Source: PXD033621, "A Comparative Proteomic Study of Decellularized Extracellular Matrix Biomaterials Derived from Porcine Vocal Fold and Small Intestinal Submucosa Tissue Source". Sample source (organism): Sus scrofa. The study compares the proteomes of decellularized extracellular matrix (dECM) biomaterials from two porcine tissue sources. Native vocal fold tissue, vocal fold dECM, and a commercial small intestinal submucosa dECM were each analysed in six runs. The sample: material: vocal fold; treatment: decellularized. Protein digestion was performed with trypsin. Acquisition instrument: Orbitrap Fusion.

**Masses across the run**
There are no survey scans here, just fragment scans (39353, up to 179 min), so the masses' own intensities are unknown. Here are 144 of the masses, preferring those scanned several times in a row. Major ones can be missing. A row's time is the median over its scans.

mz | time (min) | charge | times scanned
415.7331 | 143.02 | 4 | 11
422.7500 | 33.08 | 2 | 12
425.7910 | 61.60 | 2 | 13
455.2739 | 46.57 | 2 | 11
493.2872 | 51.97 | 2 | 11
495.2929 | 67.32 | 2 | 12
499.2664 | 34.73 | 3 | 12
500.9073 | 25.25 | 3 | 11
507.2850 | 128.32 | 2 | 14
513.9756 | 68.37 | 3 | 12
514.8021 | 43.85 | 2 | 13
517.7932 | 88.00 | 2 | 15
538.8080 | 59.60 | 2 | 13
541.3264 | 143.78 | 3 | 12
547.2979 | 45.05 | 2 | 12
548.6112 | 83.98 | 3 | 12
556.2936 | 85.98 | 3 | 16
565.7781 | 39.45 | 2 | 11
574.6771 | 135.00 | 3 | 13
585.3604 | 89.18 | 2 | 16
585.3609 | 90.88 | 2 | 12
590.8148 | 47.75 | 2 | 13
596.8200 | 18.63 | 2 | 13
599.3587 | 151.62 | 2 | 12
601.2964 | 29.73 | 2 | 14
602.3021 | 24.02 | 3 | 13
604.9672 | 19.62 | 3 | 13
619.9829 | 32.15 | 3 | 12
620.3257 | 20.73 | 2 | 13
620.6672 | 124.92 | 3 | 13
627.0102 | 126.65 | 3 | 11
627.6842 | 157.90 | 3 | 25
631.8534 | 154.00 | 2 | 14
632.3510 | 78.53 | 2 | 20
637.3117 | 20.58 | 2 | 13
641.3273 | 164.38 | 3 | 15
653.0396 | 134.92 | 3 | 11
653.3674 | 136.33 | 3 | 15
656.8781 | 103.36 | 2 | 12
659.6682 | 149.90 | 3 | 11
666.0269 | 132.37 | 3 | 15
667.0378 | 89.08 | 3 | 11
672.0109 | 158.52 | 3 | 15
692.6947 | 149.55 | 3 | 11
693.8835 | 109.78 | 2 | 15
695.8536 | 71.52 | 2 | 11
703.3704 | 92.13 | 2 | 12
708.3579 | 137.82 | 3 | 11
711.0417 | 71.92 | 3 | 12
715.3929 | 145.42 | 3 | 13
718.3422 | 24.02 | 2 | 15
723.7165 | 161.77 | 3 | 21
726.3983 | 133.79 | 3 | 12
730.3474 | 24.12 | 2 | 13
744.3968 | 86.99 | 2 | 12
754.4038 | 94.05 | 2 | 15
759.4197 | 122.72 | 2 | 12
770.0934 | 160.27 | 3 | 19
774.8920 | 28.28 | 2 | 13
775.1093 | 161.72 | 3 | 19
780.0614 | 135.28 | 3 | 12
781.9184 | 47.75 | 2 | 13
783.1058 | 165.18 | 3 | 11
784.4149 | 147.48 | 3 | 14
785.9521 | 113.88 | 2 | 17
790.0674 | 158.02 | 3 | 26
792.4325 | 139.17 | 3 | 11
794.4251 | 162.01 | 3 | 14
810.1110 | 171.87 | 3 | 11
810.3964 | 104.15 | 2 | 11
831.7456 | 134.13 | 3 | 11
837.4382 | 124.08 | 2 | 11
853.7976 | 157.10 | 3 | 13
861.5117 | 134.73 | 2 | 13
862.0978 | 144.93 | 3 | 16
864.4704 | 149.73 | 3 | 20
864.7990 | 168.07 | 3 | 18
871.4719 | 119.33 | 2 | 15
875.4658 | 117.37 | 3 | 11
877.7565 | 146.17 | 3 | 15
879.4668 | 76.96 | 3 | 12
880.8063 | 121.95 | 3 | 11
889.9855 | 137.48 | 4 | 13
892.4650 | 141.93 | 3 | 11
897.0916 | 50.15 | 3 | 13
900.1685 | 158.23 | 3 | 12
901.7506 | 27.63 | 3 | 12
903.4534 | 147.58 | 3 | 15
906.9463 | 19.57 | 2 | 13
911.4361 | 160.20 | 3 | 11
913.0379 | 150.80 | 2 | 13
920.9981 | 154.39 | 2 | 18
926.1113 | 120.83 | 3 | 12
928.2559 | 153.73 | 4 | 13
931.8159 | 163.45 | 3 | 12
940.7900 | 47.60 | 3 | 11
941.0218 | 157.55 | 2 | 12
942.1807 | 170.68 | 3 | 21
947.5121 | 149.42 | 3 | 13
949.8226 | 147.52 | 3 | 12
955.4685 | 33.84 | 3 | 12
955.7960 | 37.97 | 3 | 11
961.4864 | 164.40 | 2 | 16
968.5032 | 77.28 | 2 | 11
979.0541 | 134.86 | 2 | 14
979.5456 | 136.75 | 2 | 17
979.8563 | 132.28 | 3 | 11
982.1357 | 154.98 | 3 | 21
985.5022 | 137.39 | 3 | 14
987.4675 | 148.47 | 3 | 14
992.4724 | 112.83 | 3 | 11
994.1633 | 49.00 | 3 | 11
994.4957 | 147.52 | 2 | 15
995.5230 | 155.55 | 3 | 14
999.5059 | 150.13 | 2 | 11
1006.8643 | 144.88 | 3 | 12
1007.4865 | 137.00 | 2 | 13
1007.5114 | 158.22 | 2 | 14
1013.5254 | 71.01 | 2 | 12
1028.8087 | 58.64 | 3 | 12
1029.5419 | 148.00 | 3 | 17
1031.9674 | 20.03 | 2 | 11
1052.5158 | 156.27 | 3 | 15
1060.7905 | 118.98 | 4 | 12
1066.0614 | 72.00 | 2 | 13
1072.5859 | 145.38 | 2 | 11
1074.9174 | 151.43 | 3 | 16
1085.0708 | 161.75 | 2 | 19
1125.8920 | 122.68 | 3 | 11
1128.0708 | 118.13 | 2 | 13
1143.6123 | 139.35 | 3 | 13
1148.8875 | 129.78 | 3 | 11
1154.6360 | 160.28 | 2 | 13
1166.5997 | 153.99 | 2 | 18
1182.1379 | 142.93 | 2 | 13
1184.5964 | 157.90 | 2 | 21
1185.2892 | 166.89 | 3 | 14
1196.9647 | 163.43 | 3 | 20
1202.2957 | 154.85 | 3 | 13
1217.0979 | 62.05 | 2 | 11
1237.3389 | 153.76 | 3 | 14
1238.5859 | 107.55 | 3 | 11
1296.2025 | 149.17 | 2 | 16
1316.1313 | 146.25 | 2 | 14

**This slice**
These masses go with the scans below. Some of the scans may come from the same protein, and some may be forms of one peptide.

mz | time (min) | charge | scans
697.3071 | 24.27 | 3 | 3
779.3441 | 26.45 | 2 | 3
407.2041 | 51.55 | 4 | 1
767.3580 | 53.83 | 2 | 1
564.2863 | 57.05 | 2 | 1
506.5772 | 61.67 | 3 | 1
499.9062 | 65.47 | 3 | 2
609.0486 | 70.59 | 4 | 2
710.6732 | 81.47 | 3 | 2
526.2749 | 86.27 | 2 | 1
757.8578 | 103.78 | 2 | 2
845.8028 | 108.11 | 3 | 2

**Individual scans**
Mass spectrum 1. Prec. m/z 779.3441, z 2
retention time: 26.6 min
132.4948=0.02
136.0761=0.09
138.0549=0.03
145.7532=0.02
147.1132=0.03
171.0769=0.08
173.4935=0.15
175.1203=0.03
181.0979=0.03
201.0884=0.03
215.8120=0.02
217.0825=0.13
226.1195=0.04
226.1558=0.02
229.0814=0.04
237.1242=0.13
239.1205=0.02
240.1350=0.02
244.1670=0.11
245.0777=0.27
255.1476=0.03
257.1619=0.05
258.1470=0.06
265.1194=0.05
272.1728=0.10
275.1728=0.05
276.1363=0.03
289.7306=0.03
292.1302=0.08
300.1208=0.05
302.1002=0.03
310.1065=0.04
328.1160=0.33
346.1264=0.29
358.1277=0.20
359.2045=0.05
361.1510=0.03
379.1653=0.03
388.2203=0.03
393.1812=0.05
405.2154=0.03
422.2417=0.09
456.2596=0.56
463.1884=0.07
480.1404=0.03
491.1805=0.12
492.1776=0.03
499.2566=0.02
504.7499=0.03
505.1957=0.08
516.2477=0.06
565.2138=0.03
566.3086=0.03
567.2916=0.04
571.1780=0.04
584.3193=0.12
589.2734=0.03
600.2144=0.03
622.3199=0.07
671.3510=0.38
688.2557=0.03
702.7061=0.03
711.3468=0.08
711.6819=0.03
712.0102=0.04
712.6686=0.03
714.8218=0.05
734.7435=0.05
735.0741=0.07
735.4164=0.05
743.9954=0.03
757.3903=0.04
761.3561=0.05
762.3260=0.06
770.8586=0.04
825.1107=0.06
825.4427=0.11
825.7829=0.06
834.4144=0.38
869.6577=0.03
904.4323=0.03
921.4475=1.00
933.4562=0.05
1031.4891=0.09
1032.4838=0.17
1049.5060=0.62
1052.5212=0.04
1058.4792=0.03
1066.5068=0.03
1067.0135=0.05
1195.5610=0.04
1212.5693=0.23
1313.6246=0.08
Suggested sequence: DETYQSYSQPSPR (prob. 99%)
Peak assignments:
mz,ion
136.0761,immonium Y
175.1203,y1
217.0825,a2
226.1195,int. QP
237.1242,int. TY-28
245.0777,b2
255.1476,y2-17
265.1194,int. TY
272.1728,y2
292.1302,int. YQ
328.1160,b3-18
346.1264,b3
359.2045,y3
361.1510,int. YQS-18
379.1653,int. YQS
393.1812,int. TYQ
456.2596,y4
491.1805,b4-18
516.2477,y9-18^2
566.3086,y5-18
567.2916,y5-17
584.3193,y5
671.3510,y6
834.4144,y7
921.4475,y8
1031.4891,y9-18
1032.4838,y9-17
1049.5060,y9
1212.5693,y10
1313.6246,y11

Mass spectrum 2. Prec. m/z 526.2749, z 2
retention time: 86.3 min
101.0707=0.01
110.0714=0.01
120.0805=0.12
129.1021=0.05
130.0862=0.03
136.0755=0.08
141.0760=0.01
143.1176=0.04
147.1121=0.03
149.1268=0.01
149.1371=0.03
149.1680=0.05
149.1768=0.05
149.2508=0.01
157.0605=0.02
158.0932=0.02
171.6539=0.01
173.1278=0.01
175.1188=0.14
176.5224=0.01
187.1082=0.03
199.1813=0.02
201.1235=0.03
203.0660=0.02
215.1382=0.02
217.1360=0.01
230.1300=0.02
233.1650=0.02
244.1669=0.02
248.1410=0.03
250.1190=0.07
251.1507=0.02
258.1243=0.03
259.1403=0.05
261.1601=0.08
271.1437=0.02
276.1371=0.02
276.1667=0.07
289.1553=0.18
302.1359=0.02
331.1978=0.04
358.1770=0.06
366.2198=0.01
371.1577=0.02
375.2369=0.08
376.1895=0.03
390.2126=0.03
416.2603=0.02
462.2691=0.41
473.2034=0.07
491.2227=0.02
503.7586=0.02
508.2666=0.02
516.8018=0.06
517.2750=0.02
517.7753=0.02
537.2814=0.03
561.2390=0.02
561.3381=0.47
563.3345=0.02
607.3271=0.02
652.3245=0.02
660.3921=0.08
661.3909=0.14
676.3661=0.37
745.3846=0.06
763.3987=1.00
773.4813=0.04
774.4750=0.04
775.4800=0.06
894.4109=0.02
Suggested sequence: (fo)-FISDVSVTR (prob. 80%)
Peak assignments:
mz,ion
120.0805,immonium F
158.0932,y1-17
173.1278,int. IS-28
175.1188,y1
187.1082,int. VS
201.1235,int. IS
203.0660,int. SD
259.1403,y2-17
261.1601,a2
271.1437,b2-18
276.1667,y2
289.1553,b2
302.1359,int. SDV
358.1770,b3-18
375.2369,y3
376.1895,b3
462.2691,y4
473.2034,b4-18
517.2750,prec-18^2
561.3381,y5
676.3661,y6
745.3846,y7-18
763.3987,y7

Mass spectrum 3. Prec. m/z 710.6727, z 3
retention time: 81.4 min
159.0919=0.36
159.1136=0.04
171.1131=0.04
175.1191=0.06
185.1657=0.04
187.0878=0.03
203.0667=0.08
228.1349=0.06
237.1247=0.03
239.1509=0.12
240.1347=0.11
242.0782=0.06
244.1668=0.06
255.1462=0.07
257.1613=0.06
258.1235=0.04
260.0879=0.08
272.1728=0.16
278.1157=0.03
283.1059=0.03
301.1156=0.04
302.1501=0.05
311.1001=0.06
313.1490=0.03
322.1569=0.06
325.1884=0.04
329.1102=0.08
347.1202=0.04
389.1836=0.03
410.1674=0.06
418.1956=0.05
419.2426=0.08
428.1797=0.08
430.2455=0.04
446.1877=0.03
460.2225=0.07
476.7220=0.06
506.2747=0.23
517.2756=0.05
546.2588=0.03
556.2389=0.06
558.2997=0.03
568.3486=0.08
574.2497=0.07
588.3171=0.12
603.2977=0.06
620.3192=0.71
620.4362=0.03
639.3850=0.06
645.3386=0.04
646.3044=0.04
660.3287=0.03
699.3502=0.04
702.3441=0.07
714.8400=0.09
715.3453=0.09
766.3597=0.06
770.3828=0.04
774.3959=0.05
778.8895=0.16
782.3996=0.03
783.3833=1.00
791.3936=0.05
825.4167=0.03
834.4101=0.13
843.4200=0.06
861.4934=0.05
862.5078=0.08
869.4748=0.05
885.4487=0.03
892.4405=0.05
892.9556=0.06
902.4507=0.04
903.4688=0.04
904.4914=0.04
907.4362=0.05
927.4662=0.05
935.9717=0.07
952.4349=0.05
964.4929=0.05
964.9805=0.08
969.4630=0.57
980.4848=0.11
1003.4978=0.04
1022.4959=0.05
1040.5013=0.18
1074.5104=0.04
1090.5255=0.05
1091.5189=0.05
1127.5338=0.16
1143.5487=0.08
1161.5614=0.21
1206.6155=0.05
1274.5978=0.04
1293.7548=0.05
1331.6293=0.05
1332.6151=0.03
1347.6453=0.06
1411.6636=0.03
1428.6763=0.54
Suggested sequence: SDGSVQKPGFSAWYNSFPR (prob. 99%)
Peak assignments:
mz,ion
159.0919,immonium W
175.1191,y1
203.0667,b2
228.1349,int. VQ
242.0782,b3-18
255.1462,y2-17
257.1613,int. QK
258.1235,int. AW
260.0879,b3
272.1728,y2
278.1157,int. YN
302.1501,y5-17^2
329.1102,b4-18
347.1202,b4
389.1836,int. PGFS
418.1956,a5
419.2426,y3
428.1797,b5-18
430.2455,int. KPGF
446.1877,b5
460.2225,int. PGFSA
476.7220,y7-17^2
506.2747,y4
546.2588,a6
556.2389,b6-18
574.2497,b6
603.2977,y5-17
620.3192,y5
646.3044,int. PGFSAW
702.3441,b7
714.8400,y12^2
715.3453,y12^2 M+1
766.3597,y6-17
770.3828,y13-17^2
778.8895,y13^2
783.3833,y6
834.4101,y14-17^2
927.4662,y16-17^2
935.9717,y16^2
952.4349,y7-17
964.4929,y17^2
969.4630,y7
1003.4978,b10
1022.4959,y8-18
1040.5013,y8
1090.5255,b11
1127.5338,y9
1143.5487,b12-18
1161.5614,b12
1274.5978,y10
1331.6293,y11
1347.6453,b13
1411.6636,y12-17
1428.6763,y12

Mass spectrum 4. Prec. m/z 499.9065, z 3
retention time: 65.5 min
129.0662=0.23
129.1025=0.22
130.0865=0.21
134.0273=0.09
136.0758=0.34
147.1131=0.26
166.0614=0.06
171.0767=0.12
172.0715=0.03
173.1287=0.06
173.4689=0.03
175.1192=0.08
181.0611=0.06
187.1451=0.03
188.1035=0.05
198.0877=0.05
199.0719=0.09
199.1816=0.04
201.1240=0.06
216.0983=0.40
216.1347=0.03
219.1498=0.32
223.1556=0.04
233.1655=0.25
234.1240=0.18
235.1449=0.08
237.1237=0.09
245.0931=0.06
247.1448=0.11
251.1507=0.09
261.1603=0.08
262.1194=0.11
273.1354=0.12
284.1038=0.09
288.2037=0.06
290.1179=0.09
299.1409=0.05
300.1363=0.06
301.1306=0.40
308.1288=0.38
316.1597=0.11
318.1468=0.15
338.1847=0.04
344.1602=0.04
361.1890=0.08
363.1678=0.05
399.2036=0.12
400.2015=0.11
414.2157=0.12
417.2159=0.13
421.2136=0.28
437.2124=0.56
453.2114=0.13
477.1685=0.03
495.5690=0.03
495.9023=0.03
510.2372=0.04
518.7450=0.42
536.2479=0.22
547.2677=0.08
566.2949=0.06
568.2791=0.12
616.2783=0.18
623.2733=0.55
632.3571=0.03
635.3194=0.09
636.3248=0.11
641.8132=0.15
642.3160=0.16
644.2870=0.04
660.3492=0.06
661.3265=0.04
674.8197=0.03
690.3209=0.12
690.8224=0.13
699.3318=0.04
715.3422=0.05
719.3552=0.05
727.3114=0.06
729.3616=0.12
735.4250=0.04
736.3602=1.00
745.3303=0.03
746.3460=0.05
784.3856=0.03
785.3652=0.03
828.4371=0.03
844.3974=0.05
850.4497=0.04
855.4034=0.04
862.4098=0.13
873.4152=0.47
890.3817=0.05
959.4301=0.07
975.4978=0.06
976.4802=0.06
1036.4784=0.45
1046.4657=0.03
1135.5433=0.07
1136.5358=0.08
Suggested sequence: TNFVYHLSDLC(cm)K (prob. 99%)
Peak assignments:
mz,ion
129.1025,y1-18
130.0865,y1-17
136.0758,immonium Y
147.1131,y1
173.1287,int. LS-28
188.1035,a2
198.0877,b2-18
199.0719,b2-17
201.1240,int. LS
216.0983,b2
219.1498,int. FV-28
223.1556,int. HL-28
234.1240,int. NF-28
247.1448,int. FV
251.1507,int. HL
262.1194,int. NF
273.1354,int. YH-28
290.1179,y2-18
301.1306,int. YH
308.1288,y2
338.1847,int. HLS
361.1890,int. NFV
363.1678,b3
400.2015,int. VYH
414.2157,int. YHL
421.2136,y3
437.2124,y7^2
453.2114,int. HLSD
477.1685,int. SDLC(cm)
518.7450,y8^2
547.2677,int. FVYH
568.2791,y9^2
623.2733,y5
641.8132,y10^2
642.3160,y10^2 M+1
690.3209,y11-17^2
690.8224,y11-17^2 M+1
736.3602,y6
745.3303,b6-17
855.4034,y7-18
873.4152,y7
1036.4784,y8
1135.5433,y9

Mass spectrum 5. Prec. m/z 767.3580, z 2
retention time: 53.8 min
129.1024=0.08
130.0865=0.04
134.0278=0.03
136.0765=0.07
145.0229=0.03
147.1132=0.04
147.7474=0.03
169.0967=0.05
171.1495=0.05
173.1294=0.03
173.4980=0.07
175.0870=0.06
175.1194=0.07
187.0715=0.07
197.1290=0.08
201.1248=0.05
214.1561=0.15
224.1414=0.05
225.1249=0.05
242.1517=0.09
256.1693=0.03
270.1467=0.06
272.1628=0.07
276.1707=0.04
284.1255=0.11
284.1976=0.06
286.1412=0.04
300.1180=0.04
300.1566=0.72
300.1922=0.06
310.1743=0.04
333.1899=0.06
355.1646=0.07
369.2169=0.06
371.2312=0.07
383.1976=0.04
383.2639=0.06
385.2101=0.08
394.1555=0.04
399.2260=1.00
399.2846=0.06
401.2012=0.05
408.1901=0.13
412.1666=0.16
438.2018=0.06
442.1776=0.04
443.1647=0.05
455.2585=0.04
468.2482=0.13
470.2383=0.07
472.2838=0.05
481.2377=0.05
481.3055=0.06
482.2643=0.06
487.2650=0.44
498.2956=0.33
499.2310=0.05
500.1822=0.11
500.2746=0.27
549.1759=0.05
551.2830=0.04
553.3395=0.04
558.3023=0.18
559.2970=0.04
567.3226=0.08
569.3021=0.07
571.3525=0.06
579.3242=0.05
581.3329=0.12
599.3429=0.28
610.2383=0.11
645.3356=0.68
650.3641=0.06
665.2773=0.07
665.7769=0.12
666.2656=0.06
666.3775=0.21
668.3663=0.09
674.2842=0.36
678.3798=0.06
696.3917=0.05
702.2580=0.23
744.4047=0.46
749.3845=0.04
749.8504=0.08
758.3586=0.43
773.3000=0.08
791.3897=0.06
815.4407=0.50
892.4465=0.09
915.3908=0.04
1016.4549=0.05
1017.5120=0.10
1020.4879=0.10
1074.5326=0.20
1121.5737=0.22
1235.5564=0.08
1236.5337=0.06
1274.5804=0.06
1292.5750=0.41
Suggested sequence: QLGC(cm)GW(ox)AVSAPGSAR (prob. 90%)
Peak assignments:
mz,ion
175.1194,y1
214.1561,a2
224.1414,b2-18
225.1249,b2-17
242.1517,b2
333.1899,y3
442.1776,b4-18
443.1647,b4-17
470.2383,y5-17
487.2650,y5
500.1822,b5-17
558.3023,y6
645.3356,y7
702.2580,b6-17
744.4047,y8
758.3586,prec-18^2
773.3000,b7-17
815.4407,y9
1017.5120,y10
1074.5326,y11
1235.5564,y12
1292.5750,y13

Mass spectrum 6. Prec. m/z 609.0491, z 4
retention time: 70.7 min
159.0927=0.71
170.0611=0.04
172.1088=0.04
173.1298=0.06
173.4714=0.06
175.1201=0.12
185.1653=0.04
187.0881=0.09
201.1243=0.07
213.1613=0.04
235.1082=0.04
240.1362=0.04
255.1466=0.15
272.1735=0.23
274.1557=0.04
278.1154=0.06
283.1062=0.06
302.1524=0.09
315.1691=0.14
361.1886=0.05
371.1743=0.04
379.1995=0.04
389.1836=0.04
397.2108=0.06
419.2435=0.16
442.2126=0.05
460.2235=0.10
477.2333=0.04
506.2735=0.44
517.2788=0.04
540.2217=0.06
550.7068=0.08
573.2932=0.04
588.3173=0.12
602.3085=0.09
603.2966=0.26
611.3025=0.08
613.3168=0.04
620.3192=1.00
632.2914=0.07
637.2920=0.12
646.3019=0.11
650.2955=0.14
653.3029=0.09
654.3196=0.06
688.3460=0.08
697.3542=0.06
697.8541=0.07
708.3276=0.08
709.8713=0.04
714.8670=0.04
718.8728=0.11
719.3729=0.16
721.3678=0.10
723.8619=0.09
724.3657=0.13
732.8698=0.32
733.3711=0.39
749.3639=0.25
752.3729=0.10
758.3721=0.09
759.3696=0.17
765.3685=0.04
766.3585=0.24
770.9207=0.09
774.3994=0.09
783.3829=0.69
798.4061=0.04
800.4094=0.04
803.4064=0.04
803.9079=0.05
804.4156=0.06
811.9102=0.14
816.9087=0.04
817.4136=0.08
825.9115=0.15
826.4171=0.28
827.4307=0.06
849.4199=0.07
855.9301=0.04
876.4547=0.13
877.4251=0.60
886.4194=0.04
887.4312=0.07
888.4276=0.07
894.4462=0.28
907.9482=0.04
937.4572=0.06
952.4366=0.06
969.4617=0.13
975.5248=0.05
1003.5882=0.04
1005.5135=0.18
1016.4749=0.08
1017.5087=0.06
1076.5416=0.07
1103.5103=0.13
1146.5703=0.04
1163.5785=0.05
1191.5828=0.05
Compared with scan 3, this peptide measures about 303.17 Da heavier. Shared peaks include that scan's y1, y2, y3, y4, y5, y6 and y7. Moved by the same mass: that scan's b4 to 650.2955 (b6 here), b5 to 749.3639 (b7 here), b6 to 877.4251 (b8 here), b7 to 1005.5135 (b9 here).
Suggested sequence: FRSDGSVQKPGFSAWYNSFPR (prob. 99%)
Peak assignments:
mz,ion
159.0927,immonium W
175.1201,y1
235.1082,int. FS
255.1466,y2-17
272.1735,y2
278.1154,int. YN
302.1524,y5-17^2
315.1691,int. SVQ
389.1836,int. PGFS
419.2435,y3
460.2235,int. PGFSA
506.2735,y4
602.3085,y5-18
603.2966,y5-17
620.3192,y5
646.3019,int. PGFSAW
650.2955,b6
688.3460,b13-18^2
697.3542,b13^2
697.8541,b13^2 M+1
721.3678,a7
723.8619,b14-18^2
724.3657,b14-18^2 M+1
732.8698,b14^2
733.3711,b14^2 M+1
749.3639,b7
765.3685,y6-18
766.3585,y6-17
783.3829,y6
816.9087,b15-18^2
817.4136,b15-18^2 M+1
825.9115,b15^2
826.4171,b15^2 M+1
877.4251,b8
952.4366,y7-17
969.4617,y7
1005.5135,b9

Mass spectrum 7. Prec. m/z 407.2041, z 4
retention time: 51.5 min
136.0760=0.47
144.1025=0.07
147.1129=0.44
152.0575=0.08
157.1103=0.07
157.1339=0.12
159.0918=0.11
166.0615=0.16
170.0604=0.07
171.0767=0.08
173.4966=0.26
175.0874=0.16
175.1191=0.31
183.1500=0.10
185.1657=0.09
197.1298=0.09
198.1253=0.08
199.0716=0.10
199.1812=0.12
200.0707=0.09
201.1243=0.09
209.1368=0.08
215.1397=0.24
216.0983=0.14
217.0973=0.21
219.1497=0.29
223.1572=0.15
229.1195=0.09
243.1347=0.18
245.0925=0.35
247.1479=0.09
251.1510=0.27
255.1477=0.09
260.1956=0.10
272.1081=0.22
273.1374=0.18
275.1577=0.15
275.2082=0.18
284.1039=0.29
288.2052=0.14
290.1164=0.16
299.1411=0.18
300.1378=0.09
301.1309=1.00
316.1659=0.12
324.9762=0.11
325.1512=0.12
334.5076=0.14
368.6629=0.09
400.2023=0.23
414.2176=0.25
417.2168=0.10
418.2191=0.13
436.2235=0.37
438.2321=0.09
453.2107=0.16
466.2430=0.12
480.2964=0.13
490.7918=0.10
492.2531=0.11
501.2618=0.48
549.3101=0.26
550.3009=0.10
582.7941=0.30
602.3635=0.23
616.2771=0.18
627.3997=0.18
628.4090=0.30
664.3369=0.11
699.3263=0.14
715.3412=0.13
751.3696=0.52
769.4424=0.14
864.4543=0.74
Against scan 4, this peptide measures about 128.09 Da heavier. Shared peaks include scan 4's b2 and y1. Shifted by that mass, divided by the ion's charge: that scan's y2 to 436.2235 (y3 here), y3 to 549.3101 (y4 here), y5 to 751.3696 (y6 here), y6 to 864.4543 (y7 here), y7^2 to 501.2618 (y8^2 here).
Suggested sequence: TNFVYHLSDLC(cm)KK (prob. 99%)
Peak assignments:
mz,ion
136.0760,immonium Y
147.1129,y1
199.0716,b2-17
216.0983,b2
275.1577,y4^2
275.2082,y2
334.5076,y8^3
400.2023,int. VYH
414.2176,int. YHL
436.2235,y3
438.2321,b7^2
453.2107,int. HLSD
492.2531,y8-18^2
501.2618,y8^2
549.3101,y4
582.7941,y9^2
664.3369,y5
751.3696,y6
864.4543,y7

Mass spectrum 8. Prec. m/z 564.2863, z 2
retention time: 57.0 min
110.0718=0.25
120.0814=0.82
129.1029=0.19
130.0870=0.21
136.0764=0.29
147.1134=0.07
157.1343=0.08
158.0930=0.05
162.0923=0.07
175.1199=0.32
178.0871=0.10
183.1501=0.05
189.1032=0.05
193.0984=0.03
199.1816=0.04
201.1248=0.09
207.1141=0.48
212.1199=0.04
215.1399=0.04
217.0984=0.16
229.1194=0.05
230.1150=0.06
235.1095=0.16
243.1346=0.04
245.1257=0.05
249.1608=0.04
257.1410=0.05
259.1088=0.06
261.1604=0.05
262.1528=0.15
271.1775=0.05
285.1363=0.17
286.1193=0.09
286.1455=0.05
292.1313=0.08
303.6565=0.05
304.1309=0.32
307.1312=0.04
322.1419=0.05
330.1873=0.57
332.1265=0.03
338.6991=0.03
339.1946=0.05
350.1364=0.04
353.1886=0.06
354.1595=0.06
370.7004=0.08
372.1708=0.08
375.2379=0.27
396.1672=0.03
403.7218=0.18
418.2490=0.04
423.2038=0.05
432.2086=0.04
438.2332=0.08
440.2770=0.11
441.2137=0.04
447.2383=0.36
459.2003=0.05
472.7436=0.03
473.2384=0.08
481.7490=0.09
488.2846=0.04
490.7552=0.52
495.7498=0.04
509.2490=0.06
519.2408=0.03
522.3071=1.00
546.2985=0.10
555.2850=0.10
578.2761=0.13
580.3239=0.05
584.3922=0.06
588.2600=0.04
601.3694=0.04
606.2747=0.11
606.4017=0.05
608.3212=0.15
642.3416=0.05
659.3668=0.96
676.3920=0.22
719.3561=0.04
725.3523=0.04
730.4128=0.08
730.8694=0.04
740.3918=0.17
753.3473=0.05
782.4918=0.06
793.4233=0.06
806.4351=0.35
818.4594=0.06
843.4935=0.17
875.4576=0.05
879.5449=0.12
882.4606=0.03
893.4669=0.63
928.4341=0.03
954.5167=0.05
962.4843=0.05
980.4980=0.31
Suggested sequence: FSSFHFLSR (prob. 99%)
Peak assignments:
mz,ion
110.0718,immonium H
120.0814,immonium F
158.0930,y1-17
175.1199,y1
201.1248,int. LS
207.1141,a2
217.0984,b2-18
235.1095,b2
245.1257,y2-17
257.1410,int. FH-28
261.1604,int. FL
262.1528,y2
285.1363,int. FH
304.1309,b3-18
322.1419,b3
330.1873,y5^2
354.1595,int. SFH-18
372.1708,int. SFH
375.2379,y3
403.7218,y6^2
432.2086,int. FHF
438.2332,y7-18^2
447.2383,y7^2
459.2003,int. SSFH
481.7490,y8-18^2
490.7552,y8^2
519.2408,int. SFHF
522.3071,y4
555.2850,prec-18^2
578.2761,a5
588.2600,b5-18
606.2747,b5
642.3416,y5-17
659.3668,y5
753.3473,b6
806.4351,y6
875.4576,y7-18
893.4669,y7
962.4843,y8-18
980.4980,y8

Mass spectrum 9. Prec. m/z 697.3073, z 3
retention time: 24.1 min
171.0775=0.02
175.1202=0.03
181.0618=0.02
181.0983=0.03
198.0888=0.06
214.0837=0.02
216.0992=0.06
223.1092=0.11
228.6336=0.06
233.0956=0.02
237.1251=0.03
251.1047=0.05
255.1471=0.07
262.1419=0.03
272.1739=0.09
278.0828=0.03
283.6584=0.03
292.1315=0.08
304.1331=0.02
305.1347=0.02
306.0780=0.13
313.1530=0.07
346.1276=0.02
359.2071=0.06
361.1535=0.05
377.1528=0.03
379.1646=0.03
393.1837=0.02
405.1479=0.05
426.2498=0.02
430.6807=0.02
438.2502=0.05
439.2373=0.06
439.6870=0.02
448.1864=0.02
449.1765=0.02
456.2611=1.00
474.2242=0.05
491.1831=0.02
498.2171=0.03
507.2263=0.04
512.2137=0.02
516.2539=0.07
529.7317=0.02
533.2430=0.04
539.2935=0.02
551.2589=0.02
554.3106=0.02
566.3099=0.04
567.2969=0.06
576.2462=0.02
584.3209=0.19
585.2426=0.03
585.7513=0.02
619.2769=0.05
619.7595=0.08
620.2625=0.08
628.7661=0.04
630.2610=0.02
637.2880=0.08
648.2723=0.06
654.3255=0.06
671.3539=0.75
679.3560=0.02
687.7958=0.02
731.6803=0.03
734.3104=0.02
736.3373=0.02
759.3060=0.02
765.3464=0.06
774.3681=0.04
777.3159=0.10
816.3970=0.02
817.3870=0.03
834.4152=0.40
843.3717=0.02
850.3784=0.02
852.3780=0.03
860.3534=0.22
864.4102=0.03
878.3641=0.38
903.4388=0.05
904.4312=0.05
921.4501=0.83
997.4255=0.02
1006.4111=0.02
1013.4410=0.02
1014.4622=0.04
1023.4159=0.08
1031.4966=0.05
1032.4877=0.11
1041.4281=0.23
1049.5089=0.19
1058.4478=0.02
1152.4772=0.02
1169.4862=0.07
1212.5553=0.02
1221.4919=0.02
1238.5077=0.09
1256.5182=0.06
Against scan 1, this peptide measures about 532.23 Da heavier. The peaks in common include scan 1's y2, y3, y4, y5, y6, y7, y8 and y9. Shifted by that mass: scan 1's b2 to 777.3159 (b7 here), b3 to 878.3641 (b8 here).
Suggested sequence: SGC(cm)VKDETYQSYSQPSPR (prob. 99%)
Peak assignments:
mz,ion
175.1202,y1
198.0888,int. QS-18
216.0992,int. QS
223.1092,int. SY-28
228.6336,y4^2
233.0956,int. SY-18
251.1047,int. SY
255.1471,y2-17
272.1739,y2
278.0828,a3
283.6584,y5-18^2
292.1315,int. YQ
306.0780,b3
313.1530,int. SQP
346.1276,int. DET
359.2071,y3
361.1535,int. YQS-18
377.1528,a4
379.1646,int. YQS
405.1479,b4
430.6807,b8-18^2
438.2502,y4-18
439.2373,y4-17
439.6870,b8^2
456.2611,y4
474.2242,int. KDET
512.2137,b9-18^2
516.2539,y9-18^2
533.2430,b5
566.3099,y5-18
567.2969,y5-17
576.2462,b10-18^2
584.3209,y5
585.2426,b10^2
619.7595,b11-18^2
620.2625,b11-18^2 M+1
628.7661,b11^2
630.2610,b6-18
648.2723,b6
654.3255,y6-17
671.3539,y6
759.3060,b7-18
777.3159,b7
817.3870,y7-17
834.4152,y7
860.3534,b8-18
878.3641,b8
903.4388,y8-18
904.4312,y8-17
921.4501,y8
1023.4159,b9-18
1031.4966,y9-18
1032.4877,y9-17
1041.4281,b9
1049.5089,y9
1169.4862,b10
1238.5077,b11-18
1256.5182,b11

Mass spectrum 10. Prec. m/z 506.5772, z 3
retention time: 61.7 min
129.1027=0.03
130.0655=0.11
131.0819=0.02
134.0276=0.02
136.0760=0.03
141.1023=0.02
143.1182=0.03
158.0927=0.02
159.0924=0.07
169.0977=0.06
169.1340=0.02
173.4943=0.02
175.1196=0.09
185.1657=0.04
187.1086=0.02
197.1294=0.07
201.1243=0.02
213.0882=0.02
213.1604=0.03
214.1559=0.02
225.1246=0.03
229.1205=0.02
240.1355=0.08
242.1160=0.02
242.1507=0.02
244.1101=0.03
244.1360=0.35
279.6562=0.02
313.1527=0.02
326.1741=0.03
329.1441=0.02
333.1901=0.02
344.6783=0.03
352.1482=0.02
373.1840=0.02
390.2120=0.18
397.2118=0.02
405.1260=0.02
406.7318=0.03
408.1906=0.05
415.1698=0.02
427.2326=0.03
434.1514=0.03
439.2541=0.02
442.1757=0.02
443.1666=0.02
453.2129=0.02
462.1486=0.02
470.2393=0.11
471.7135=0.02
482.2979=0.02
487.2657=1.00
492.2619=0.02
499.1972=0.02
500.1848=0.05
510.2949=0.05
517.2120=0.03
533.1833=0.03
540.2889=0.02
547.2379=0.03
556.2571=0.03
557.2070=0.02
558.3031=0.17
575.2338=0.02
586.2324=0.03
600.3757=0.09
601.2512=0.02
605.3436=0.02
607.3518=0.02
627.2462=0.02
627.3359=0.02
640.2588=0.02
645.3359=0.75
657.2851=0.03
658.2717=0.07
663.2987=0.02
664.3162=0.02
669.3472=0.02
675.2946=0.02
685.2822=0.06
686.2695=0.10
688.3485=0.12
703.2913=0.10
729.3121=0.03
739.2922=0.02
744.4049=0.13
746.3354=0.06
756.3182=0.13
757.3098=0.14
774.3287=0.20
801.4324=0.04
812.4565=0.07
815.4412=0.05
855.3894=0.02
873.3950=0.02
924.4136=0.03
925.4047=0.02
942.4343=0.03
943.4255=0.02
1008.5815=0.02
Relative to scan 5, the neutral mass is about 15.99 Da lighter. Recurring here: scan 5's b2, y1, y3, y5, y6, y7, y8 and y9.
Suggested sequence: QLGC(cm)GWAVSAPGSAR (prob. 99%)
Peak assignments:
mz,ion
141.1023,int. AP-28
158.0927,y1-17
159.0924,immonium W
169.0977,int. AP
175.1196,y1
187.1086,int. VS
214.1559,a2
225.1246,b2-17
242.1160,int. PGS
242.1507,b2
244.1101,int. GW
244.1360,y5^2
279.6562,y6^2
313.1527,int. SAPG
333.1901,y3
373.1840,y4-17
390.2120,y4
405.1260,int. C(cm)GW
442.1757,b4-18
443.1666,b4-17
462.1486,int. GC(cm)GW
470.2393,y5-17
487.2657,y5
492.2619,y10-18^2
499.1972,b5-18
500.1848,b5-17
517.2120,b5
540.2889,y6-18
558.3031,y6
645.3359,y7
675.2946,a6
685.2822,b6-18
686.2695,b6-17
703.2913,b6
744.4049,y8
746.3354,a7
756.3182,b7-18
757.3098,b7-17
774.3287,b7
815.4412,y9
855.3894,b8-18
873.3950,b8

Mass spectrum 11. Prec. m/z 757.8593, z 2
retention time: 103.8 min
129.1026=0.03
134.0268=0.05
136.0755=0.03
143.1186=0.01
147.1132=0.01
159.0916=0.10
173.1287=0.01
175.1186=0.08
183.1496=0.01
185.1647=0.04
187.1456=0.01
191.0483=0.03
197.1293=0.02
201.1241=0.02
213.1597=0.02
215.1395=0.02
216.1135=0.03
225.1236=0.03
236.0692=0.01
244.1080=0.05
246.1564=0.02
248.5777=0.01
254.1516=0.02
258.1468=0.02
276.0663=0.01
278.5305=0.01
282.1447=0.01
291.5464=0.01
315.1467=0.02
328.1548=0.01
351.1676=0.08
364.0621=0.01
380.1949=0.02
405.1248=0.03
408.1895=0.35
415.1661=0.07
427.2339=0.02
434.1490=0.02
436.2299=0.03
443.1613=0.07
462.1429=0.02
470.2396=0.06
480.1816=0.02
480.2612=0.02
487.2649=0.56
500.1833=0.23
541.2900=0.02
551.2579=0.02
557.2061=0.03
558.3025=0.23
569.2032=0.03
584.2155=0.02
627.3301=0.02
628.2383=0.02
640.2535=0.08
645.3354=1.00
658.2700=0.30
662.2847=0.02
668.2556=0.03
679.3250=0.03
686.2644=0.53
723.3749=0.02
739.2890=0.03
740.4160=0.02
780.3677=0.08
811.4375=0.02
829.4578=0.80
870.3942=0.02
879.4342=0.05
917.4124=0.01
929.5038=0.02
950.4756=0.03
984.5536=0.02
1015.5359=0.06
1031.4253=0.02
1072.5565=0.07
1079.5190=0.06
Suggested sequence: (pyro)-QLGC(cm)GWAISAPGSAR (prob. 99%)
Peak assignments:
mz,ion
159.0916,immonium W
173.1287,int. IS-28
175.1186,y1
197.1293,a2
201.1241,int. IS
216.1135,int. GW-28
225.1236,b2
244.1080,int. GW
246.1564,y2
254.1516,a3
276.0663,int. GC(cm)G
282.1447,b3
315.1467,int. GWA
405.1248,int. C(cm)GW
415.1661,a4
443.1613,b4
462.1429,int. GC(cm)GW
470.2396,y5-17
487.2649,y5
500.1833,b5
558.3025,y6
627.3301,y7-18
645.3354,y7
658.2700,a6
668.2556,b6-18
686.2644,b6
739.2890,b7-18
740.4160,y8-18
811.4375,y9-18
829.4578,y9
870.3942,b8
1015.5359,y10
1072.5565,y11
Further peaks fit a co-eluting peptide: LVAFEYPSNAVEAVTQDNFR (3+), giving b2 213.1597, y3 436.2299, y4 551.2579, b6 723.3749, y6 780.3677, y7 879.4342, y8 950.4756, y9 1079.5190

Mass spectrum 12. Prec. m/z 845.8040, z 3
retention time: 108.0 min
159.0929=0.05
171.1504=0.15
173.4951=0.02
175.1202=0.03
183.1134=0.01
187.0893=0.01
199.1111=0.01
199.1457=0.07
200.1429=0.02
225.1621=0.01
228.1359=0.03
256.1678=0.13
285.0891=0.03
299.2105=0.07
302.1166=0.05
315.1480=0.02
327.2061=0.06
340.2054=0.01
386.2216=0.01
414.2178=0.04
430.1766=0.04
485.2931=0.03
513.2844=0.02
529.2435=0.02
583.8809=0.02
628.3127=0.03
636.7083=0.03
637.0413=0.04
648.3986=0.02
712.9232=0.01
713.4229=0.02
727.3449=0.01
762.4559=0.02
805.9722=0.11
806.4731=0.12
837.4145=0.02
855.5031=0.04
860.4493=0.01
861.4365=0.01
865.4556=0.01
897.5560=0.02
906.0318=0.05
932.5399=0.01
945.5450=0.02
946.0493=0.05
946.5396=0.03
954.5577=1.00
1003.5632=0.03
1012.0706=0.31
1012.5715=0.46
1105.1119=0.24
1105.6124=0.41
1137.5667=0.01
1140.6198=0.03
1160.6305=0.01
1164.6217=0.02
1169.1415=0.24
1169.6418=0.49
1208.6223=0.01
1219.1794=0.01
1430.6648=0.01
Suggested sequence: VVGAWDPTVSVEEIRPQITALVR (prob. 99%)
Peak assignments:
mz,ion
159.0929,immonium W
171.1504,a2
175.1202,y1
199.1111,int. PT
199.1457,b2
228.1359,int. VGA
256.1678,b3
299.2105,a4
302.1166,int. WD
315.1480,int. GAW
327.2061,b4
414.2178,int. VGAW
430.1766,int. GAWD
485.2931,a5
513.2844,b5
583.8809,y10^2
628.3127,b6
648.3986,y11^2
712.9232,y12^2
713.4229,y12^2 M+1
762.4559,y13^2
805.9722,y14^2
806.4731,y14^2 M+1
855.5031,y15^2
897.5560,y8
906.0318,y16^2
945.5450,y17-18^2
946.0493,y17-17^2
954.5577,y17^2
1003.5632,y18-17^2
1012.0706,y18^2
1012.5715,y18^2 M+1
1105.1119,y19^2
1105.6124,y19^2 M+1
1160.6305,y21-17^2
1169.1415,y21^2
1169.6418,y21^2 M+1

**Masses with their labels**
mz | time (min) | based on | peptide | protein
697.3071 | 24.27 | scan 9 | SGC(cm)VKDETYQSYSQPSPR | DMBT1
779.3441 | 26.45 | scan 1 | DETYQSYSQPSPR | DMBT1
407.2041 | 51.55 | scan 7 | TNFVYHLSDLC(cm)KK | JCHAIN
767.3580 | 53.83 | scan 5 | QLGC(cm)GW(ox)AVSAPGSAR | DMBT1
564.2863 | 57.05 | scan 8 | FSSFHFLSR | DMBT1
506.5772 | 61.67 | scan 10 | QLGC(cm)GWAVSAPGSAR | DMBT1
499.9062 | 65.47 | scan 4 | TNFVYHLSDLC(cm)K | JCHAIN
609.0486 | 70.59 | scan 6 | FRSDGSVQKPGFSAWYNSFPR | DMBT1
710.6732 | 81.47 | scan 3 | SDGSVQKPGFSAWYNSFPR | DMBT1
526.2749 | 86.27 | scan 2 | (fo)-FISDVSVTR (uncertain) | DMBT1, if the peptide is right
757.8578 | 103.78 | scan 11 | (pyro)-QLGC(cm)GWAISAPGSAR | a variant or close relative of DMBT1
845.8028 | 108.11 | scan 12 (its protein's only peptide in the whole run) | VVGAWDPTVSVEEIRPQITALVR | Glutathione peroxidase (A0A8D1GJ17) (rests on one peptide)

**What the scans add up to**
- Scans 1, 3, 5, 6, 8, 9, 10 and 11: 7 peptides of Scavenger receptor cysteine-rich domain-containing protein DMBT1 (DMBT1, Q4A3R3) or of its close relatives. Scan 2 may belong here too.
- Scans 4 and 7: 2 peptides of Joining chain of multimeric IgA and IgM (JCHAIN, A0A8D0VP72). These scans cover residues 110-122 of its 186 residues.